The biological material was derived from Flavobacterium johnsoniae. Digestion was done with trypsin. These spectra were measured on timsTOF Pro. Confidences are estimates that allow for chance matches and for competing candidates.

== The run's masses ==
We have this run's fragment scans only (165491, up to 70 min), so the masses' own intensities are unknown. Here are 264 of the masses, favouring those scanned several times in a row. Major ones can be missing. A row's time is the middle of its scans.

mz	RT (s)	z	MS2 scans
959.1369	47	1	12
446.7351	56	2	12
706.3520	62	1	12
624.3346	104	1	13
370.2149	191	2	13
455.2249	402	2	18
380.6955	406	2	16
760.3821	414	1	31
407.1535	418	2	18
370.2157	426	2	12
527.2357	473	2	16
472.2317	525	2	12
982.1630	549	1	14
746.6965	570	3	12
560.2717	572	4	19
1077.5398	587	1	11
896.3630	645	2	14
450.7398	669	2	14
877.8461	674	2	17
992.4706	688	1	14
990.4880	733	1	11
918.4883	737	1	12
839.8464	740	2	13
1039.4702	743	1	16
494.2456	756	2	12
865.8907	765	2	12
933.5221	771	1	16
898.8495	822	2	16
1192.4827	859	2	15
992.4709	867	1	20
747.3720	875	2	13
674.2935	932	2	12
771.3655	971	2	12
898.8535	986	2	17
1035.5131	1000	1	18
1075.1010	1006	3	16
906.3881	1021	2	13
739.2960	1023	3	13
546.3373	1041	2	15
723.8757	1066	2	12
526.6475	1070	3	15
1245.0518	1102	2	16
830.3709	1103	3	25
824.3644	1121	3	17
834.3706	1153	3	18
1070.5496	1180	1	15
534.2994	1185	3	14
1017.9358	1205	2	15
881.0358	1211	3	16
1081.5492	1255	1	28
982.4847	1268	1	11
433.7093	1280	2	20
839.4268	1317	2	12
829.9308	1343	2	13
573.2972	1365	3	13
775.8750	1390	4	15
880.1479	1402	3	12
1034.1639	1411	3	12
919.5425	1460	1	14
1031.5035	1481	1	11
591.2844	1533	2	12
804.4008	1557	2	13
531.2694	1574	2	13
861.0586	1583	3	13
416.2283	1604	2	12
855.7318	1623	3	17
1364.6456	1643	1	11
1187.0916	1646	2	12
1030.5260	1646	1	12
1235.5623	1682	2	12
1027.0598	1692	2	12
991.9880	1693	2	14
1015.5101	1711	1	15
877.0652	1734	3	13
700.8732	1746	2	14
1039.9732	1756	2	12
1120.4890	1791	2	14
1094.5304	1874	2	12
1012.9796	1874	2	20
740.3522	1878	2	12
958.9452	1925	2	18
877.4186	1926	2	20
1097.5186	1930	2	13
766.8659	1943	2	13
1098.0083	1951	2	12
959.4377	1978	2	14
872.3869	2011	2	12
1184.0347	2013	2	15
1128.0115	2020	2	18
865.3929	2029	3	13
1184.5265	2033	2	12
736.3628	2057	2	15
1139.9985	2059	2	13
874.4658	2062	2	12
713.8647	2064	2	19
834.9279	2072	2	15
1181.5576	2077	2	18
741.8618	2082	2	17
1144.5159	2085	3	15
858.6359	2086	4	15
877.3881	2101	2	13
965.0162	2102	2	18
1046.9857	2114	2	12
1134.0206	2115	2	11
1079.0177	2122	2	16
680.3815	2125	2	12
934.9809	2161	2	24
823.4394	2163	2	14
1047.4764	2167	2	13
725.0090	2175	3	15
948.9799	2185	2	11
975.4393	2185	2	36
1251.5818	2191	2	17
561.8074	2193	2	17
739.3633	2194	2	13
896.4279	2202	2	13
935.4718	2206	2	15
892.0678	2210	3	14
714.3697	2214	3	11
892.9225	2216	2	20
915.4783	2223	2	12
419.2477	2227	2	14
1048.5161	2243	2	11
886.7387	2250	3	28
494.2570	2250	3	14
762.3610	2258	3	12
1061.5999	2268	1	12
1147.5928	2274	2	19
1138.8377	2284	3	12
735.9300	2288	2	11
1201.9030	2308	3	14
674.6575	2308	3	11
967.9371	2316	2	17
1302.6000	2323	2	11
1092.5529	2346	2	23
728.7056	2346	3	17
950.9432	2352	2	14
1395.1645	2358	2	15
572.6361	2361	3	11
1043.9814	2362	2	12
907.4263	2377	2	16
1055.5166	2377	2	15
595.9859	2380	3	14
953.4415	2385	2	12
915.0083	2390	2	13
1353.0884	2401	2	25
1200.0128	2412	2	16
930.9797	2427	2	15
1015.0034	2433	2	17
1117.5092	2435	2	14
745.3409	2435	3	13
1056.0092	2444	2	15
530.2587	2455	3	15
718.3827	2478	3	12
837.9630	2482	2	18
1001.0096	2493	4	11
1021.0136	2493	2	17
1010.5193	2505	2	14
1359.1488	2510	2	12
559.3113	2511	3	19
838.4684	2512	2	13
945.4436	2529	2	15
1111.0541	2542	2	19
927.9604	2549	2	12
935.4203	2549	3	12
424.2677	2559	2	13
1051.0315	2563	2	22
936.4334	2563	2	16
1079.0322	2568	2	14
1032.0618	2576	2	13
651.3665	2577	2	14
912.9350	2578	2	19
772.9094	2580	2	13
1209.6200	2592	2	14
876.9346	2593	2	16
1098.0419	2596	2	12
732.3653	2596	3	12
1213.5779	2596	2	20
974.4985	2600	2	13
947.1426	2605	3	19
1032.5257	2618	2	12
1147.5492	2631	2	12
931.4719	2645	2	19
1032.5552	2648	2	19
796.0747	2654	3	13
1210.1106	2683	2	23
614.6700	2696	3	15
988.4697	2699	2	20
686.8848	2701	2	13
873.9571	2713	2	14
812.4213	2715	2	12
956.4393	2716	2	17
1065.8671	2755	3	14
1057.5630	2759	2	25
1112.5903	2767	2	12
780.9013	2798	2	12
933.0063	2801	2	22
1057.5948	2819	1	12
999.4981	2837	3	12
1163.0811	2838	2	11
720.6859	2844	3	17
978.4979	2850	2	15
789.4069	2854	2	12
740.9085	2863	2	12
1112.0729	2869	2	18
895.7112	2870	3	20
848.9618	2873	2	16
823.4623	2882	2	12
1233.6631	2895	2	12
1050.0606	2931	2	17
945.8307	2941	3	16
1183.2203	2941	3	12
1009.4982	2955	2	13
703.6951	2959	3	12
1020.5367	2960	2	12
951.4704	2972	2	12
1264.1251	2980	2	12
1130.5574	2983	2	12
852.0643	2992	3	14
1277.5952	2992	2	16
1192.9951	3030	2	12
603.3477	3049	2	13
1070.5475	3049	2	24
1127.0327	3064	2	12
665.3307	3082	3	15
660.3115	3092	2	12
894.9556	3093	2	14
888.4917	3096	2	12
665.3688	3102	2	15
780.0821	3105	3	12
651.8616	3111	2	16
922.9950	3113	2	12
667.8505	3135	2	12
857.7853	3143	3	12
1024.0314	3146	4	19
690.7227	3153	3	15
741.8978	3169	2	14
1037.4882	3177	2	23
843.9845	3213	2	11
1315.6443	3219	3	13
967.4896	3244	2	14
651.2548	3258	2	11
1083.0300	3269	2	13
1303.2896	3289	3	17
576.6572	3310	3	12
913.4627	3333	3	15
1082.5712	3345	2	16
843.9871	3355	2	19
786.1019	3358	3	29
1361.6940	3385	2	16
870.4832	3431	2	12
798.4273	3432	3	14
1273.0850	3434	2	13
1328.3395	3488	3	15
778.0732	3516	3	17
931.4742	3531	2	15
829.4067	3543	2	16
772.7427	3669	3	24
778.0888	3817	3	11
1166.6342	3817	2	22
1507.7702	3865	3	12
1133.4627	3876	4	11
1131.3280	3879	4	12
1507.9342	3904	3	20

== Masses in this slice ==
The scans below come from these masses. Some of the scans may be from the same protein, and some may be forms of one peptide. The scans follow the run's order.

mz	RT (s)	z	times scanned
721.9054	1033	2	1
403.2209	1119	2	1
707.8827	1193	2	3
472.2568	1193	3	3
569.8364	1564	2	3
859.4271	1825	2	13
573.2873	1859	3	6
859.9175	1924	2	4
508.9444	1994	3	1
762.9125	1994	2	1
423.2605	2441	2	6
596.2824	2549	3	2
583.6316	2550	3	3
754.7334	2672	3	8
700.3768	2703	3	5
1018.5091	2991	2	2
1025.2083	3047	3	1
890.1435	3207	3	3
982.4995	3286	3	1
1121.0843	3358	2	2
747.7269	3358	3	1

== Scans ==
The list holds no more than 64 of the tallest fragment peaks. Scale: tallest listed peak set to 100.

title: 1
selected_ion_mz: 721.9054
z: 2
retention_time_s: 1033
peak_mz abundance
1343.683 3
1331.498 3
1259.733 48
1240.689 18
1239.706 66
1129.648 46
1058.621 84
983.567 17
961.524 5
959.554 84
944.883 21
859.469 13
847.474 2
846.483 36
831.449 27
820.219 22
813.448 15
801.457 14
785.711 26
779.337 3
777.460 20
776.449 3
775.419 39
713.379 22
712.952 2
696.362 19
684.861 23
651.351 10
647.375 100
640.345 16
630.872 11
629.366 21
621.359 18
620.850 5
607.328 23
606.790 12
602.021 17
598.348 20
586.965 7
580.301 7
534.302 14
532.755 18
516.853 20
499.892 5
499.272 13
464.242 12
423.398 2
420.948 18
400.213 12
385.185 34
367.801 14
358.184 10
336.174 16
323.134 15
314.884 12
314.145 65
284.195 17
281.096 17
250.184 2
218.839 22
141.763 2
Peak annotations: y5 = 647.375 | y6 +Q = 775.419 | y7 +A = 846.483 | y8 +L = 959.554 | y9 +V = 1058.621 | y10 +A = 1129.648 | y11²⁺ +Q = 629.366 | b3 +NAQ = 314.145 | b4 +A = 385.185 | y11-H2O = 1239.706 | y11-NH3 = 1240.689 | y11-NH3²⁺ = 620.850 | b6-NH3 = 580.301 | b7-NH3 = 651.351 | b12-NH3²⁺ = 640.345 | precursor-NH3²⁺ = 713.379 | int. AVL = 284.195
Putative peptide: NAQAVLAQSK(cam)VEK [60%] / NAQAVLAQSKVE(cam)K [5%]
The doubt is over which residue is modified.
From: Outer membrane efflux protein (Fjoh_2733, A5FGB1), if the peptide is right

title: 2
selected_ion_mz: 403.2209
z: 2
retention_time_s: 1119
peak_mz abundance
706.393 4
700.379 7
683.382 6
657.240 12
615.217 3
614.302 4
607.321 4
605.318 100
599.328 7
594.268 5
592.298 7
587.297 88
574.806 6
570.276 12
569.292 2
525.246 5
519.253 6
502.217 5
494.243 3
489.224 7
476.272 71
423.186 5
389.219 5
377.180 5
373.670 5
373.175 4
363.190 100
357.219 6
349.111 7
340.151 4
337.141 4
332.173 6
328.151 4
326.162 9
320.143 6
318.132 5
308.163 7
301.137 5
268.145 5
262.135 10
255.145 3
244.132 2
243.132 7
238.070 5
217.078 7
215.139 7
Peak annotations: y2 +DK = 262.135 | y3 +T = 363.190 | y4 +I = 476.272 | y5 +E = 605.318 | y2-H2O = 244.132 | y5-H2O = 587.297 | y6-H2O = 700.379 | int. IT = 215.139 | int. LE = 243.132
Putative peptide: SLEITDK [50%]
From: Outer membrane efflux protein (Fjoh_2733, A5FGB1), if the peptide is right

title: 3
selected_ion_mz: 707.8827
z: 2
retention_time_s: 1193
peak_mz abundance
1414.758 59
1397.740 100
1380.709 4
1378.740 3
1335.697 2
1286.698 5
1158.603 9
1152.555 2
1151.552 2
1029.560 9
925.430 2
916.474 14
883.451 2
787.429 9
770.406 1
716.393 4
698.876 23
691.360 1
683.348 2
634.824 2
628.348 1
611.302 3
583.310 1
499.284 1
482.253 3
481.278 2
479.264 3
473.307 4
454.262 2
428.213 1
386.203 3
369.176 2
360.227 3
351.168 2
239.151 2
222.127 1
Peak annotations: y3 +NVK = 360.227 | y4 +L = 473.307 | y6 +NE = 716.393 | y7 +A = 787.429 | y8 +E = 916.474 | y9 +I = 1029.560 | y10 +E = 1158.603 | y11 +K = 1286.698 | b3 +QKE = 386.203 | b4 +I = 499.284 | b11²⁺ = 634.824 | y7-NH3 = 770.406 | b2-H2O = 239.151 | b3-NH3 = 369.176 | b4-H2O = 481.278 | b4-NH3 = 482.253 | b5-NH3 = 611.302 | b8-NH3 = 925.430 | b10-H2O = 1151.552 | b10-NH3 = 1152.555 | precursor-H2O²⁺ = 698.876 | precursor = 1414.758 | int. IEAN = 428.213
Putative peptide: QKEIEANELNVK [99%]
From: Outer membrane efflux protein (Fjoh_2733, A5FGB1)

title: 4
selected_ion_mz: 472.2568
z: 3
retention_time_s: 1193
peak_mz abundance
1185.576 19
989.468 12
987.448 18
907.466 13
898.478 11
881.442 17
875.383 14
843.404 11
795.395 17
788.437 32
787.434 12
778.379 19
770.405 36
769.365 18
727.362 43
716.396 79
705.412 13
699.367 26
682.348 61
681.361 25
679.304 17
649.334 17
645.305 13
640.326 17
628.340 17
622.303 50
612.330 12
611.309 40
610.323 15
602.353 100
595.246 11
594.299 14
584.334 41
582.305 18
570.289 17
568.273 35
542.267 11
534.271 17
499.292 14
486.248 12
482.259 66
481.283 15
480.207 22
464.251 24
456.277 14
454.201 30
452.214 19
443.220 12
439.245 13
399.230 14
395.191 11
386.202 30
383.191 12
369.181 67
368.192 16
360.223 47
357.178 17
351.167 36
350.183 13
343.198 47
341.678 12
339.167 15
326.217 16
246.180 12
The same neutral mass as scan 3, in a different charge state and at about the same time. Shared peaks include scan 3's b3, b4, y3, y6 and y7.
Peak annotations: y2 +VK = 246.180 | y3 +N = 360.223 | y5 +EL = 602.353 | y6 +N = 716.396 | y7 +A = 787.434 | b3 +QKE = 386.202 | b4 +I = 499.292 | b5 +E = 628.340 | b6 +A = 699.367 | b6²⁺ = 350.183 | y3-NH3 = 343.198 | y4-NH3 = 456.277 | y5-H2O = 584.334 | y7-NH3 = 770.405 | y8-H2O = 898.478 | b3-H2O = 368.192 | b3-NH3 = 369.181 | b4-H2O = 481.283 | b4-NH3 = 482.259 | b5-H2O = 610.323 | b5-NH3 = 611.309 | b6-H2O = 681.361 | b6-NH3 = 682.348 | b6-NH3²⁺ = 341.678 | b7-H2O = 795.395 | int. NEL-H2O = 339.167 | int. NEL = 357.178
Putative peptide: QKEIEANELNVK [99%]
From: Outer membrane efflux protein (Fjoh_2733, A5FGB1)

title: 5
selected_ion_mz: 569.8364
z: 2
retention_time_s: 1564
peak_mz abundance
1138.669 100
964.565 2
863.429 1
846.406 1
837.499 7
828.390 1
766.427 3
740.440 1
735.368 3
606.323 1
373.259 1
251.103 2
Peak annotations: y3 +VVR = 373.259 | b7 = 766.427 | b9 +VV = 964.565 | y6-NH3 = 740.440 | y7-NH3 = 837.499 | precursor = 1138.669
Putative peptide: GNIPLRDVVR [60%]
From: Outer membrane efflux protein (Fjoh_2733, A5FGB1), if the peptide is right

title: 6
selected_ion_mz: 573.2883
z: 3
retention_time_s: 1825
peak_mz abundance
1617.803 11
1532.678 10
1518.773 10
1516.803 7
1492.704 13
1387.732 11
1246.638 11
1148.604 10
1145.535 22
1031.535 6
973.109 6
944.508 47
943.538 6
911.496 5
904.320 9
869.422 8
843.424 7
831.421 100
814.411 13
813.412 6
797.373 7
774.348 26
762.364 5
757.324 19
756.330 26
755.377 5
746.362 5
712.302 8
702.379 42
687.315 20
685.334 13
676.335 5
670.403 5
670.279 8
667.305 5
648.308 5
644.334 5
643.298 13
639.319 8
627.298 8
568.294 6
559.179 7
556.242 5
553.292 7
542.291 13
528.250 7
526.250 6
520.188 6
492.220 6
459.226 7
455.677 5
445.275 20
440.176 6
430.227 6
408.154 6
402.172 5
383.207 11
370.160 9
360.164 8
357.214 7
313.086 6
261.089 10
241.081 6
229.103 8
Peak annotations: y4 = 445.275 | y6 +EQ = 702.379 | y7 +E = 831.421 | y8 +I = 944.508 | y9 +S = 1031.535 | b2 +ME = 261.089 | b3 +V = 360.164 | b4 +V = 459.226 | b6 +NN = 687.315 | b7 +S = 774.348 | b10 +IEE = 1145.535 | y3-NH3 = 357.214 | y7-H2O = 813.412 | b5-NH3 = 556.242 | b6-NH3 = 670.279 | b7-H2O = 756.330 | b7-NH3 = 757.324 | b8-H2O = 869.422
Putative peptide: MEVVNNSIEEQANLK [99%]
From: Outer membrane efflux protein (Fjoh_2733, A5FGB1)

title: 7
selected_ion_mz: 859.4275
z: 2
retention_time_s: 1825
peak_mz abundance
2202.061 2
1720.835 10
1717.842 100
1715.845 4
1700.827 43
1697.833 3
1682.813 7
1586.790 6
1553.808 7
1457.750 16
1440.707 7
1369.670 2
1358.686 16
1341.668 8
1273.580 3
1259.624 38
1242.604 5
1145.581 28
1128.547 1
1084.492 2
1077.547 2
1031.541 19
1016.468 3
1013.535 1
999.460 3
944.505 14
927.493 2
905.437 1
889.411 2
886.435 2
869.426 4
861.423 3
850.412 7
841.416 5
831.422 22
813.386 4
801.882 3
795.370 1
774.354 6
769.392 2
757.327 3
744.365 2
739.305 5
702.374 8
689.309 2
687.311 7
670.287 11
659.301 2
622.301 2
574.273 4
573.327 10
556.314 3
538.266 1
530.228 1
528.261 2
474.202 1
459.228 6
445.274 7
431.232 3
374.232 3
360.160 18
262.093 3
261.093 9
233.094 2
Same neutral mass as scan 6, in a different charge state and at about the same time. Shared peaks include scan 6's b4, b6, b7, y4, y6, y7, y8 and y9.
Peak annotations: y4 = 445.274 | y5 +Q = 573.327 | y6 +E = 702.374 | y7 +E = 831.422 | y8 +I = 944.505 | y9 +S = 1031.541 | y10 +N = 1145.581 | y11 +N = 1259.624 | y12 +V = 1358.686 | y13 +V = 1457.750 | y14 +E = 1586.790 | b2 +ME = 261.093 | b3 +V = 360.160 | b4 +V = 459.228 | b6 +NN = 687.311 | b7 +S = 774.354 | b9 +IE = 1016.468 | b11 +EQ = 1273.580 | y5-NH3 = 556.314 | y8-NH3 = 927.493 | y9-H2O = 1013.535 | y10-NH3 = 1128.547 | y11-NH3 = 1242.604 | y12-NH3 = 1341.668 | y13-NH3 = 1440.707 | b6-NH3 = 670.287 | b7-NH3 = 757.327 | b8-H2O = 869.426 | b9-NH3 = 999.460 | a2 = 233.094 | a4 = 431.232 | precursor-H2O²⁺ = 850.412 | precursor = 1717.842
Putative peptide: MEVVNNSIEEQANLK [99%]
From: Outer membrane efflux protein (Fjoh_2733, A5FGB1)

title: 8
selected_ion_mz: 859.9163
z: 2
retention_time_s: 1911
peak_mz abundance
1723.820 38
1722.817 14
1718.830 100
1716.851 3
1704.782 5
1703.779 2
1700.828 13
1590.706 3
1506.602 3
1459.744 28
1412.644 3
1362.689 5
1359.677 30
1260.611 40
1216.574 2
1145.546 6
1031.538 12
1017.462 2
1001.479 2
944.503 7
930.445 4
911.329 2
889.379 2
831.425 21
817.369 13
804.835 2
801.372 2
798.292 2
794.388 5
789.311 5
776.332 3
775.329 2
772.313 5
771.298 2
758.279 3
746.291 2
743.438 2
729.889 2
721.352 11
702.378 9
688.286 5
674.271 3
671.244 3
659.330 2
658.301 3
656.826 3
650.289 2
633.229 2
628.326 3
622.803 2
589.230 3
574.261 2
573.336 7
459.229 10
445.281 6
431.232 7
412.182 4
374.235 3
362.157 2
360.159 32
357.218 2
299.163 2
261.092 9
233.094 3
Against scan 6, the neutral mass is about 0.97 Da heavier. Recurring here: that scan's b2, b3, b4, y4, y6, y7, y8 and y9. Shifted by that mass: scan 6's b6 to 688.286, b7 to 775.329.
Peak annotations: y3 +NLK = 374.235 | y4 +A = 445.281 | y5 +Q = 573.336 | y6 +E = 702.378 | y7 +E = 831.425 | y8 +I = 944.503 | y9 +S = 1031.538 | y11 +N(deam)N = 1260.611 | y12 +V = 1359.677 | y13²⁺ +V = 729.889 | y14²⁺ +E = 794.388 | b2 +ME = 261.092 | b3 +V = 360.159 | b4 +V = 459.229 | b5 +N(deam) = 574.261 | b6 +N = 688.286 | b7 +S = 775.329 | b9 +IE = 1017.462 | y3-NH3 = 357.218 | y13-NH3²⁺ = 721.352 | a2 = 233.094 | a4 = 431.232 | precursor = 1718.830
Putative peptide: MEVVN(deam)NSIEEQANLK [75%] / MEVVNN(deam)SIEEQANLK [25%]
The doubt is over which residue is modified.
From: Outer membrane efflux protein (Fjoh_2733, A5FGB1)

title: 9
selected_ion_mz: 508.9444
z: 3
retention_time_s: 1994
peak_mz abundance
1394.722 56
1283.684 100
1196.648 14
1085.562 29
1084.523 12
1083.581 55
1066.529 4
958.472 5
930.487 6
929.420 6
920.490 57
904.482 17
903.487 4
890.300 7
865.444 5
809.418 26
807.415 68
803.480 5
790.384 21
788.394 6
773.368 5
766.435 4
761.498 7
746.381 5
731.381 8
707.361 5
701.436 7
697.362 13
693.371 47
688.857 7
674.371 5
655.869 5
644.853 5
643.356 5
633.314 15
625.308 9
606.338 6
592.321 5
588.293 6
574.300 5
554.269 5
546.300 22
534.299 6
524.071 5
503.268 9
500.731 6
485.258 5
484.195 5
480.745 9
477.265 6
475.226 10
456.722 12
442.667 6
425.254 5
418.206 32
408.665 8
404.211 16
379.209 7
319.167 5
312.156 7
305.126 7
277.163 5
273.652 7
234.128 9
Peak annotations: y3 +NER = 418.206 | y4 +K = 546.300 | y4²⁺ = 273.652 | y5 +F = 693.371 | y6 +N = 807.415 | y6²⁺ = 404.211 | y9 +LYL = 1196.648 | y10 +S = 1283.684 | y6-NH3 = 790.384 | y8-NH3 = 1066.529 | y11-NH3 = 1394.722 | y11-H2O²⁺ = 697.362 | b3-NH3 = 312.156 | precursor-NH3³⁺ = 503.268
Putative peptide: LQSLYLNFKNER [99%]
From: Outer membrane efflux protein (Fjoh_2733, A5FGB1)

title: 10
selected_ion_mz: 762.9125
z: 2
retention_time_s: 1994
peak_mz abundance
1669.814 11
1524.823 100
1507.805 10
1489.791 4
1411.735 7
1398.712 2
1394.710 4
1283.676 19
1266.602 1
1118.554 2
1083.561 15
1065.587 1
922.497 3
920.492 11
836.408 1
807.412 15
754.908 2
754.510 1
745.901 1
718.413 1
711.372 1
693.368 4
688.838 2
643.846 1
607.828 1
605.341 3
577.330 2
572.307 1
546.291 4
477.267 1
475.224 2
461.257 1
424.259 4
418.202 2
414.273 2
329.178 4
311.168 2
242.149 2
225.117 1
The same neutral mass as scan 9, at another charge and at about the same time. The peaks in common include scan 9's y3, y4, y5, y6 and y10.
Peak annotations: y3 +NER = 418.202 | y4 +K = 546.291 | y5 +F = 693.368 | y6 +N = 807.412 | y7 +L = 920.492 | y8 +Y = 1083.561 | y10 +SL = 1283.676 | y11 +Q = 1411.735 | b2 +LQ = 242.149 | b3 +S = 329.178 | b5 +LY = 605.341 | b6 +L = 718.413 | y11-NH3 = 1394.710 | b3-H2O = 311.168 | b4-H2O = 424.259 | a5 = 577.330 | precursor = 1524.823 | int. SLYL = 477.267
Putative peptide: LQSLYLNFKNER [99%]
From: Outer membrane efflux protein (Fjoh_2733, A5FGB1)

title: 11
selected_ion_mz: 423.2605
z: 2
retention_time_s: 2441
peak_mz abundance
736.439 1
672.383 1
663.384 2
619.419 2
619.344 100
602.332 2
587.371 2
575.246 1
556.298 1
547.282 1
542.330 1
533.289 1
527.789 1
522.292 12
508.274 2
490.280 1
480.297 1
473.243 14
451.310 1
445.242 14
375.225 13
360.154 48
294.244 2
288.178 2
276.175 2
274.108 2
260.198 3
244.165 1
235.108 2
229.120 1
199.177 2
Peak annotations: y2 +LK = 260.198 | y3 +D = 375.225 | y4 +F = 522.292 | y5 +P = 619.344 | a2 = 199.177 | int. DL = 229.120 | int. PFD = 360.154 | int. IPFD = 473.243
Putative peptide: IIPFDLK [95%]
From: Outer membrane efflux protein (Fjoh_2733, A5FGB1)

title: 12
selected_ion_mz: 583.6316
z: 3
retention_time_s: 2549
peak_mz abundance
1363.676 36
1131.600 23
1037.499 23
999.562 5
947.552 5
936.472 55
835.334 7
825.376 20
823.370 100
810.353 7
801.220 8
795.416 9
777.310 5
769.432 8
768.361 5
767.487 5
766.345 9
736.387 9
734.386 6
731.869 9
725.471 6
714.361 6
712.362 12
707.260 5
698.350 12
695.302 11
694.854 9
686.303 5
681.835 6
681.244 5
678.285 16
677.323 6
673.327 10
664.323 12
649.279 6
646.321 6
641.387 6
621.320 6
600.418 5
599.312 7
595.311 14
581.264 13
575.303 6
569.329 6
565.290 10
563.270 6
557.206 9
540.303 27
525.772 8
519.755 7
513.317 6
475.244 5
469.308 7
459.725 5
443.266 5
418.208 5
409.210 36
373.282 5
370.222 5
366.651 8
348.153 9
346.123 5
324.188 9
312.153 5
Peak annotations: y3 +DQR = 418.208 | y4 +Y = 581.264 | y5 +N = 695.302 | y5²⁺ = 348.153 | y6 +A = 766.345 | y7 +G = 823.370 | y8 +L = 936.472 | y9 +T = 1037.499 | y12²⁺ +PDI = 681.835 | b6 = 599.312 | y5-NH3 = 678.285 | y8-H2O²⁺ = 459.725 | y12-NH3²⁺ = 673.327 | b8-H2O = 795.416 | int. VPD = 312.153 | int. PDITL = 540.303
Putative peptide: SLSVPDITLGANYDQR [99%]
From: Outer membrane efflux protein (Fjoh_2733, A5FGB1)

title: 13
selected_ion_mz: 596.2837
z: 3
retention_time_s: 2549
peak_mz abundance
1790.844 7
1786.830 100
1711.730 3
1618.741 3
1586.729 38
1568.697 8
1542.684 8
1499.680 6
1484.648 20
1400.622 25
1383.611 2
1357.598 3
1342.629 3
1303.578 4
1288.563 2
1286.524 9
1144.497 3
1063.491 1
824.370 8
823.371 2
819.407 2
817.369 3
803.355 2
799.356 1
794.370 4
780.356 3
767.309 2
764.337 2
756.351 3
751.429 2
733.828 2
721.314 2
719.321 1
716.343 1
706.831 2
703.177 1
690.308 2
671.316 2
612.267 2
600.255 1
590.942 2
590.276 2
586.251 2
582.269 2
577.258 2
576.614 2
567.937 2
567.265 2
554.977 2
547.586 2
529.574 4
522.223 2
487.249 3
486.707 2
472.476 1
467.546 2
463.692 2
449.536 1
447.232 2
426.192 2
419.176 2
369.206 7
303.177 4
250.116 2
Peak annotations: no ion series assigned
Putative peptide: none found

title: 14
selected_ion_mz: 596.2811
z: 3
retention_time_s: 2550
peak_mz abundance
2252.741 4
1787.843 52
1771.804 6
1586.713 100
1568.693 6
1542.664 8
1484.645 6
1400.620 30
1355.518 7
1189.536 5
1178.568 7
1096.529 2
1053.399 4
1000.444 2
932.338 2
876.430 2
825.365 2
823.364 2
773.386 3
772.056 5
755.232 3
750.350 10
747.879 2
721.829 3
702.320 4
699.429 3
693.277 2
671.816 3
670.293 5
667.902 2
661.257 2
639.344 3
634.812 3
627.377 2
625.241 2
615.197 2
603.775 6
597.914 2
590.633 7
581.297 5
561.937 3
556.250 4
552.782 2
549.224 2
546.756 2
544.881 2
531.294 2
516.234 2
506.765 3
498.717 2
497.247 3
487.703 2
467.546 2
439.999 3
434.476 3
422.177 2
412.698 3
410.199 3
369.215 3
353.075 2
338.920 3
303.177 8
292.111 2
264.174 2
Peak annotations: no ion series assigned
Putative peptide: unknown

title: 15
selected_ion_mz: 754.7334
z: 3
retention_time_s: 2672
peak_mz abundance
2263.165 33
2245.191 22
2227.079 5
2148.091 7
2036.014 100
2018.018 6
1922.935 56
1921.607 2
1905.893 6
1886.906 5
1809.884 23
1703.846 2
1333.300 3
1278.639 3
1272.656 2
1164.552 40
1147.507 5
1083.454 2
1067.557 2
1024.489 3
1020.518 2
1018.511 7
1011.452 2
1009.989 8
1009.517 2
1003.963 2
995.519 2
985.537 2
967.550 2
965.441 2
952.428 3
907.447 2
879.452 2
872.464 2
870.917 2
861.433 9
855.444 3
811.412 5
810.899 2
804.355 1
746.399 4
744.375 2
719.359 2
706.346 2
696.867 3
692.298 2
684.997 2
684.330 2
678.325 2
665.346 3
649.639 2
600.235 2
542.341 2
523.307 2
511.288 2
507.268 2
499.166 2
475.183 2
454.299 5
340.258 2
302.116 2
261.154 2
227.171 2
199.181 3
Peak annotations: y2 +NK = 261.154 | y10 = 1164.552 | y13²⁺ +TII = 746.399 | y14²⁺ +E = 810.899 | y15²⁺ +T = 861.433 | y17 +NS = 1922.935 | y18 +L = 2036.014 | y18²⁺ = 1018.511 | b2 +LL = 227.171 | b3 +L = 340.258 | b4 +N = 454.299 | b8 = 872.464 | b9 +I = 985.537 | y10-NH3 = 1147.507 | y15-H2O = 1703.846 | y17-NH3 = 1905.893 | y18-H2O = 2018.018 | y18-H2O²⁺ = 1009.517 | y18-NH3²⁺ = 1009.989 | b8-NH3 = 855.444 | b9-H2O = 967.550 | a2 = 199.181
Putative peptide: LLLNSTETIIPDVSKDDFNK [99%]
From: Outer membrane efflux protein (Fjoh_2733, A5FGB1)

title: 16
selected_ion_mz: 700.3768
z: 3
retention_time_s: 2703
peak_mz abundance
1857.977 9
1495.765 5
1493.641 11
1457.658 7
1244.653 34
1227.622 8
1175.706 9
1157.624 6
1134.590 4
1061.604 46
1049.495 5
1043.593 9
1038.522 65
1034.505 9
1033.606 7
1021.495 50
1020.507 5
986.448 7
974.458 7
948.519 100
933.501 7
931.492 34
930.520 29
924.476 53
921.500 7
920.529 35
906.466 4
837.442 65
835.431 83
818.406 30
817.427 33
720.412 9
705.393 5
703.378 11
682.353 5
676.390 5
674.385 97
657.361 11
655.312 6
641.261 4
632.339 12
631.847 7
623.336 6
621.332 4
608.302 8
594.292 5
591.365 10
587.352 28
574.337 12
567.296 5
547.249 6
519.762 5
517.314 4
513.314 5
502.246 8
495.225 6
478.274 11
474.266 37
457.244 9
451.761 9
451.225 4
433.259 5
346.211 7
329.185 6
Peak annotations: y3 +AQK = 346.211 | y4 +Q = 474.266 | y5 +I = 587.352 | y6 +S = 674.385 | y7 +Y = 837.442 | y8 +S = 924.476 | y9 +N = 1038.522 | y9²⁺ = 519.762 | y16 = 1857.977 | b4 = 478.274 | b5 +I = 591.365 | b6 +E = 720.412 | b7 +D = 835.431 | b8 +L = 948.519 | b9 +I = 1061.604 | b11²⁺ +NS = 631.847 | y3-NH3 = 329.185 | y4-NH3 = 457.244 | y6-NH3 = 657.361 | y8-H2O = 906.466 | y9-H2O = 1020.507 | y9-NH3 = 1021.495 | y10-NH3 = 1134.590 | y10-H2O²⁺ = 567.296 | b5-NH3 = 574.337 | b6-NH3 = 703.378 | b7-H2O = 817.427 | b7-NH3 = 818.406 | b8-H2O = 930.520 | b8-NH3 = 931.492 | b9-H2O = 1043.593 | b10-H2O = 1157.624 | b11-H2O = 1244.653 | b11-NH3²⁺ = 623.336 | b13-NH3 = 1495.765 | a9 = 1033.606
Putative peptide: QLVHIEDLINSYSIQAQK [99%]
From: Outer membrane efflux protein (Fjoh_2733, A5FGB1)

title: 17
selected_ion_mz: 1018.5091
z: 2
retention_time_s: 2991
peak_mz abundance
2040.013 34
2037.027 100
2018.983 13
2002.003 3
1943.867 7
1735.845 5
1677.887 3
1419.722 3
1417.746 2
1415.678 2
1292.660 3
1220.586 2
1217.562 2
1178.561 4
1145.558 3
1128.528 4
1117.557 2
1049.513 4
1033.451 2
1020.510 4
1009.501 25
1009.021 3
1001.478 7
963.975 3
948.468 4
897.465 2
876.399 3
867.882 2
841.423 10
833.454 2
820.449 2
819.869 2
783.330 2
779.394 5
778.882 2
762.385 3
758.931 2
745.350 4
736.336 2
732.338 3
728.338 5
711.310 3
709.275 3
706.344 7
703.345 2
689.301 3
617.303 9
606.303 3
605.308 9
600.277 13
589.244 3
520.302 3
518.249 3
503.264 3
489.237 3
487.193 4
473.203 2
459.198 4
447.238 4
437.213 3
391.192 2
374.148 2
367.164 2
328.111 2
Peak annotations: y3 +WNK = 447.238 | y5 +SA = 605.308 | y6 +T = 706.344 | y8 +EI = 948.468 | y9 +T = 1049.513 | y10 +E = 1178.561 | y12 +QL = 1419.722 | y15²⁺ +FNL = 897.465 | b5 = 617.303 | b6 +Q = 745.350 | b10 = 1217.562 | b4-NH3 = 487.193 | b5-NH3 = 600.277 | b6-NH3 = 728.338 | b7-NH3 = 841.423 | precursor-H2O²⁺ = 1009.501 | int. SAWN = 459.198
Putative peptide: QNFNLQLETEITSAWNK [99%]
From: Outer membrane efflux protein (Fjoh_2733, A5FGB1)

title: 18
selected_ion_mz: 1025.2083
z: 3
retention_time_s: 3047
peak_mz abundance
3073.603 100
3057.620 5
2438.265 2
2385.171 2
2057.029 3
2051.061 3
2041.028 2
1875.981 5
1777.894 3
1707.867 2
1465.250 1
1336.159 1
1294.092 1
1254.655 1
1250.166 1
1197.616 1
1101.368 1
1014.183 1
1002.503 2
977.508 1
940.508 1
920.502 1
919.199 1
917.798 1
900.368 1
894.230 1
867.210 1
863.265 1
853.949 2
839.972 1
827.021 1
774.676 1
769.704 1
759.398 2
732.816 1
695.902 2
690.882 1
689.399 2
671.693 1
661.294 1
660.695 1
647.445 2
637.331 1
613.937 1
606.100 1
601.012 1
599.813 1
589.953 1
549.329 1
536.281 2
Peak annotations: y4 = 536.281 | y5 +T = 637.331 | y8 +GIL = 920.502 | y10 +YN = 1197.616 | y21 = 2385.171 | b6 = 689.399 | b15²⁺ = 853.949 | b16 +A = 1777.894 | y18-H2O = 2041.028 | b10-NH3²⁺ = 549.329
Putative peptide: KNYAVIKPTVNSDFEAVYNGILTNFQK [90%]
From: Outer membrane efflux protein (Fjoh_2733, A5FGB1)

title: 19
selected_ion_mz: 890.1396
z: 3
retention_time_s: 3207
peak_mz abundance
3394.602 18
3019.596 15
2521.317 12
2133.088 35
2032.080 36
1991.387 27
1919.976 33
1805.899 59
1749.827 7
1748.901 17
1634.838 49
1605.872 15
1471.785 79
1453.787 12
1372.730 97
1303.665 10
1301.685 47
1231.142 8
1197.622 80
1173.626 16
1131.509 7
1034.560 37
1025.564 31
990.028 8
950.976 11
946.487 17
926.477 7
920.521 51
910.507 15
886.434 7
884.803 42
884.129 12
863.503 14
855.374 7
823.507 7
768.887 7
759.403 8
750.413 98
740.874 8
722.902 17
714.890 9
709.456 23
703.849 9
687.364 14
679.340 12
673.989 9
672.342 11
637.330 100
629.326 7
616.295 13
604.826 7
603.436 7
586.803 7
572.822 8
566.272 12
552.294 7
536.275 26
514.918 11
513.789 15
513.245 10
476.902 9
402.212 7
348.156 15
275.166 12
Compared with scan 18, this peptide measures about 405.21 Da lighter. Shared peaks include that scan's y4, y5, y8 and y10.
Peak annotations: y2 +QK = 275.166 | y4 +NF = 536.275 | y5 +T = 637.330 | y6 +L = 750.413 | y7 +I = 863.503 | y8 +G = 920.521 | y9 +N = 1034.560 | y10 +Y = 1197.622 | b7 = 709.456 | b8 +N = 823.507 | b10 +SD = 1025.564 | b12 +FE = 1301.685 | b13 +A = 1372.730 | b14 +V = 1471.785 | b15 +Y = 1634.838 | b16 +N = 1748.901 | b17 +G = 1805.899 | b19 +IL = 2032.080 | b20 +T = 2133.088 | b14-H2O = 1453.787 | b18-H2O²⁺ = 950.976 | precursor-H2O³⁺ = 884.129 | int. FEA = 348.156
Putative peptide: AVIKPTVNSDFEAVYNGILTNFQK [99%]
From: Outer membrane efflux protein (Fjoh_2733, A5FGB1)

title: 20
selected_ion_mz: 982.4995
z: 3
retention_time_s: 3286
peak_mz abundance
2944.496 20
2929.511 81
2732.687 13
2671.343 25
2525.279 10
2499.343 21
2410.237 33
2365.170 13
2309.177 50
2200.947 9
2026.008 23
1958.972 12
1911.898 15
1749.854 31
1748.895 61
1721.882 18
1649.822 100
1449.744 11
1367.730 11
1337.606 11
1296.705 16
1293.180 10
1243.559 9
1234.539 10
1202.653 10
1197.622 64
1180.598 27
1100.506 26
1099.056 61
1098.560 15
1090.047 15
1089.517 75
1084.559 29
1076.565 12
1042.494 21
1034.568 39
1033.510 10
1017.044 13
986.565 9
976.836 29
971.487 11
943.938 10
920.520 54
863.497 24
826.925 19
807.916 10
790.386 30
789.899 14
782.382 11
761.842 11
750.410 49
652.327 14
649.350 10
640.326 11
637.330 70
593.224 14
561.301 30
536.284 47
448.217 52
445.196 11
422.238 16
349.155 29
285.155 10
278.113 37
Against scan 18, the neutral mass is about 128.13 Da lighter. The peaks in common include scan 18's y4, y5, y8 and y10. Moved by the same mass, divided by the ion's charge: scan 18's b15²⁺ to 789.899 (b14²⁺ here).
Peak annotations: y3 +FQK = 422.238 | y4 +N = 536.284 | y5 +T = 637.330 | y6 +L = 750.410 | y7 +I = 863.497 | y8 +G = 920.520 | y9 +N = 1034.568 | y10 +Y = 1197.622 | y11 +V = 1296.705 | y12 +A = 1367.730 | b2 +NY = 278.113 | b3 +A = 349.155 | b4 +V = 448.217 | b5 +I = 561.301 | b9 = 986.565 | b13 = 1449.744 | b14²⁺ +E = 789.899 | b15 +A = 1649.822 | b16 +V = 1748.895 | b18 +YN = 2026.008 | b20²⁺ +GI = 1098.560 | b21 +L = 2309.177 | b22 +T = 2410.237 | b24 +NF = 2671.343 | y10-NH3 = 1180.598 | y11-NH3²⁺ = 640.326 | y17-H2O²⁺ = 971.487 | b19-NH3²⁺ = 1033.510 | b20-NH3²⁺ = 1090.047 | precursor-NH3³⁺ = 976.836 | int. NGI = 285.155
Putative peptide: NYAVIKPTVNSDFEAVYNGILTNFQK [99%]
From: Outer membrane efflux protein (Fjoh_2733, A5FGB1)

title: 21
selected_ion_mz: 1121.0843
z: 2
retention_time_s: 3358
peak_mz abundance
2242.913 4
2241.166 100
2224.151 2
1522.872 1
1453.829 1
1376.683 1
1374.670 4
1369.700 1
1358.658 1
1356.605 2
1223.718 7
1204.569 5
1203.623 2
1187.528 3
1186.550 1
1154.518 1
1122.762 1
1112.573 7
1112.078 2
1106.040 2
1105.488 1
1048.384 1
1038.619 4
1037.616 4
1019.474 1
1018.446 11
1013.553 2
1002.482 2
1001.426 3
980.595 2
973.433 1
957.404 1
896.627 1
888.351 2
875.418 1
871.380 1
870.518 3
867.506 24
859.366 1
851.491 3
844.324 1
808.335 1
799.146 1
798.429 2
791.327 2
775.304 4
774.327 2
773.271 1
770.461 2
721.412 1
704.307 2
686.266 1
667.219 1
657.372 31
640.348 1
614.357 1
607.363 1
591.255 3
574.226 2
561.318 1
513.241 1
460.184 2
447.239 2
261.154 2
Peak annotations: y2 +NK = 261.154 | y3 +W = 447.239 | y5 +PL = 657.372 | y6 +L = 770.461 | y7 +P = 867.506 | y8 +I = 980.595 | y9 +G = 1037.616 | y11 +SV = 1223.718 | y18²⁺ = 1013.553 | b6 = 591.255 | b8 +EA = 791.327 | b10 +NI = 1018.446 | b11 +S = 1105.488 | b12 +V = 1204.569 | b14 +GI = 1374.670 | y5-NH3 = 640.348 | b5-NH3 = 460.184 | b6-NH3 = 574.226 | b9-NH3 = 888.351 | b10-NH3 = 1001.426 | b12-H2O = 1186.550 | b12-NH3 = 1187.528 | precursor-H2O²⁺ = 1112.078 | precursor-NH3²⁺ = 1112.573 | precursor = 2241.166 | int. PLPLW = 607.363 | y9 13C = 1038.619
Putative peptide: SGAFNNEANISVGIPLPLWNK [99%]
From: Outer membrane efflux protein (Fjoh_2733, A5FGB1)

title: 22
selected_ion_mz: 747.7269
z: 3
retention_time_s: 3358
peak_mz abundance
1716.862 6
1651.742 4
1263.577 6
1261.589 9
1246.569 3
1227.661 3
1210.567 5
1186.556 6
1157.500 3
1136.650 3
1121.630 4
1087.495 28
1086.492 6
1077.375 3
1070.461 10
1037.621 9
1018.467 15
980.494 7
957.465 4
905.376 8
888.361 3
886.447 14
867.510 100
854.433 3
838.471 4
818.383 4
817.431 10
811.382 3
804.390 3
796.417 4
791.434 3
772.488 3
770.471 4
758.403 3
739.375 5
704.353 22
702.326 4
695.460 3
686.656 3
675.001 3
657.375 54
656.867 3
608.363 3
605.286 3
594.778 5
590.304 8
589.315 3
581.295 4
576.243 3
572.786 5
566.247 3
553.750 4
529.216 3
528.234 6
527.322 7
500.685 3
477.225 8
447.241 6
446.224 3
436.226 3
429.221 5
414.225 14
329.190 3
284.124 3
Same neutral mass as scan 21, in a different charge state and at about the same time. Shared peaks include scan 21's b10, y3, y5, y6, y7 and y9.
Peak annotations: y3 +WNK = 447.241 | y5 +PL = 657.375 | y5²⁺ = 329.190 | y6 +L = 770.471 | y7 +P = 867.510 | y9 +GI = 1037.621 | b9 = 905.376 | b10 +I = 1018.467 | b13 +SVG = 1261.589 | b9-NH3 = 888.361 | b11-H2O = 1087.495 | b12-H2O = 1186.556
Putative peptide: SGAFNNEANISVGIPLPLWNK [90%]
From: Outer membrane efflux protein (Fjoh_2733, A5FGB1)

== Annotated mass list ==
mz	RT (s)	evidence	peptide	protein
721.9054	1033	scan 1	NAQAVLAQSK(cam)VEK (uncertain)	Outer membrane efflux protein (A5FGB1), if the peptide is right
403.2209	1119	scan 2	SLEITDK (uncertain)	Outer membrane efflux protein (A5FGB1), if the peptide is right
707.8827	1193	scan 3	QKEIEANELNVK	Outer membrane efflux protein (A5FGB1)
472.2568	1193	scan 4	QKEIEANELNVK	Outer membrane efflux protein (A5FGB1)
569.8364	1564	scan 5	GNIPLRDVVR (uncertain)	Outer membrane efflux protein (A5FGB1), if the peptide is right
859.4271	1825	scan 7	MEVVNNSIEEQANLK	Outer membrane efflux protein (A5FGB1)
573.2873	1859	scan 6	MEVVNNSIEEQANLK	Outer membrane efflux protein (A5FGB1)
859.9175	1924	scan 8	MEVVN(deam)NSIEEQANLK (site uncertain)	Outer membrane efflux protein (A5FGB1)
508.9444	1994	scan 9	LQSLYLNFKNER	Outer membrane efflux protein (A5FGB1)
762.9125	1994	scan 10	LQSLYLNFKNER	Outer membrane efflux protein (A5FGB1)
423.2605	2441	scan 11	IIPFDLK	Outer membrane efflux protein (A5FGB1)
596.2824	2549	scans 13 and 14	unknown	-
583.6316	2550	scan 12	SLSVPDITLGANYDQR	Outer membrane efflux protein (A5FGB1)
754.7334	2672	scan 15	LLLNSTETIIPDVSKDDFNK	Outer membrane efflux protein (A5FGB1)
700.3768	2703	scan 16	QLVHIEDLINSYSIQAQK	Outer membrane efflux protein (A5FGB1)
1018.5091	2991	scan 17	QNFNLQLETEITSAWNK	Outer membrane efflux protein (A5FGB1)
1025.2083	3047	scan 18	KNYAVIKPTVNSDFEAVYNGILTNFQK	Outer membrane efflux protein (A5FGB1)
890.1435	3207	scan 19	AVIKPTVNSDFEAVYNGILTNFQK	Outer membrane efflux protein (A5FGB1)
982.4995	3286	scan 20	NYAVIKPTVNSDFEAVYNGILTNFQK	Outer membrane efflux protein (A5FGB1)
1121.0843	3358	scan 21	SGAFNNEANISVGIPLPLWNK	Outer membrane efflux protein (A5FGB1)
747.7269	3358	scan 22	SGAFNNEANISVGIPLPLWNK	Outer membrane efflux protein (A5FGB1)

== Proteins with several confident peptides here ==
- Scans 3, 4, 6, 7, 8, 9, 10, 11, 12, 15, 16, 17, 18, 19, 20, 21 and 22: 12 peptides of Outer membrane efflux protein (Fjoh_2733, A5FGB1). These scans cover residues 150-167, 178-224, 228-234, 251-262, 266-302, 322-338 and 344-370 of its 415 residues. Scans 1, 2 and 5 may belong here too.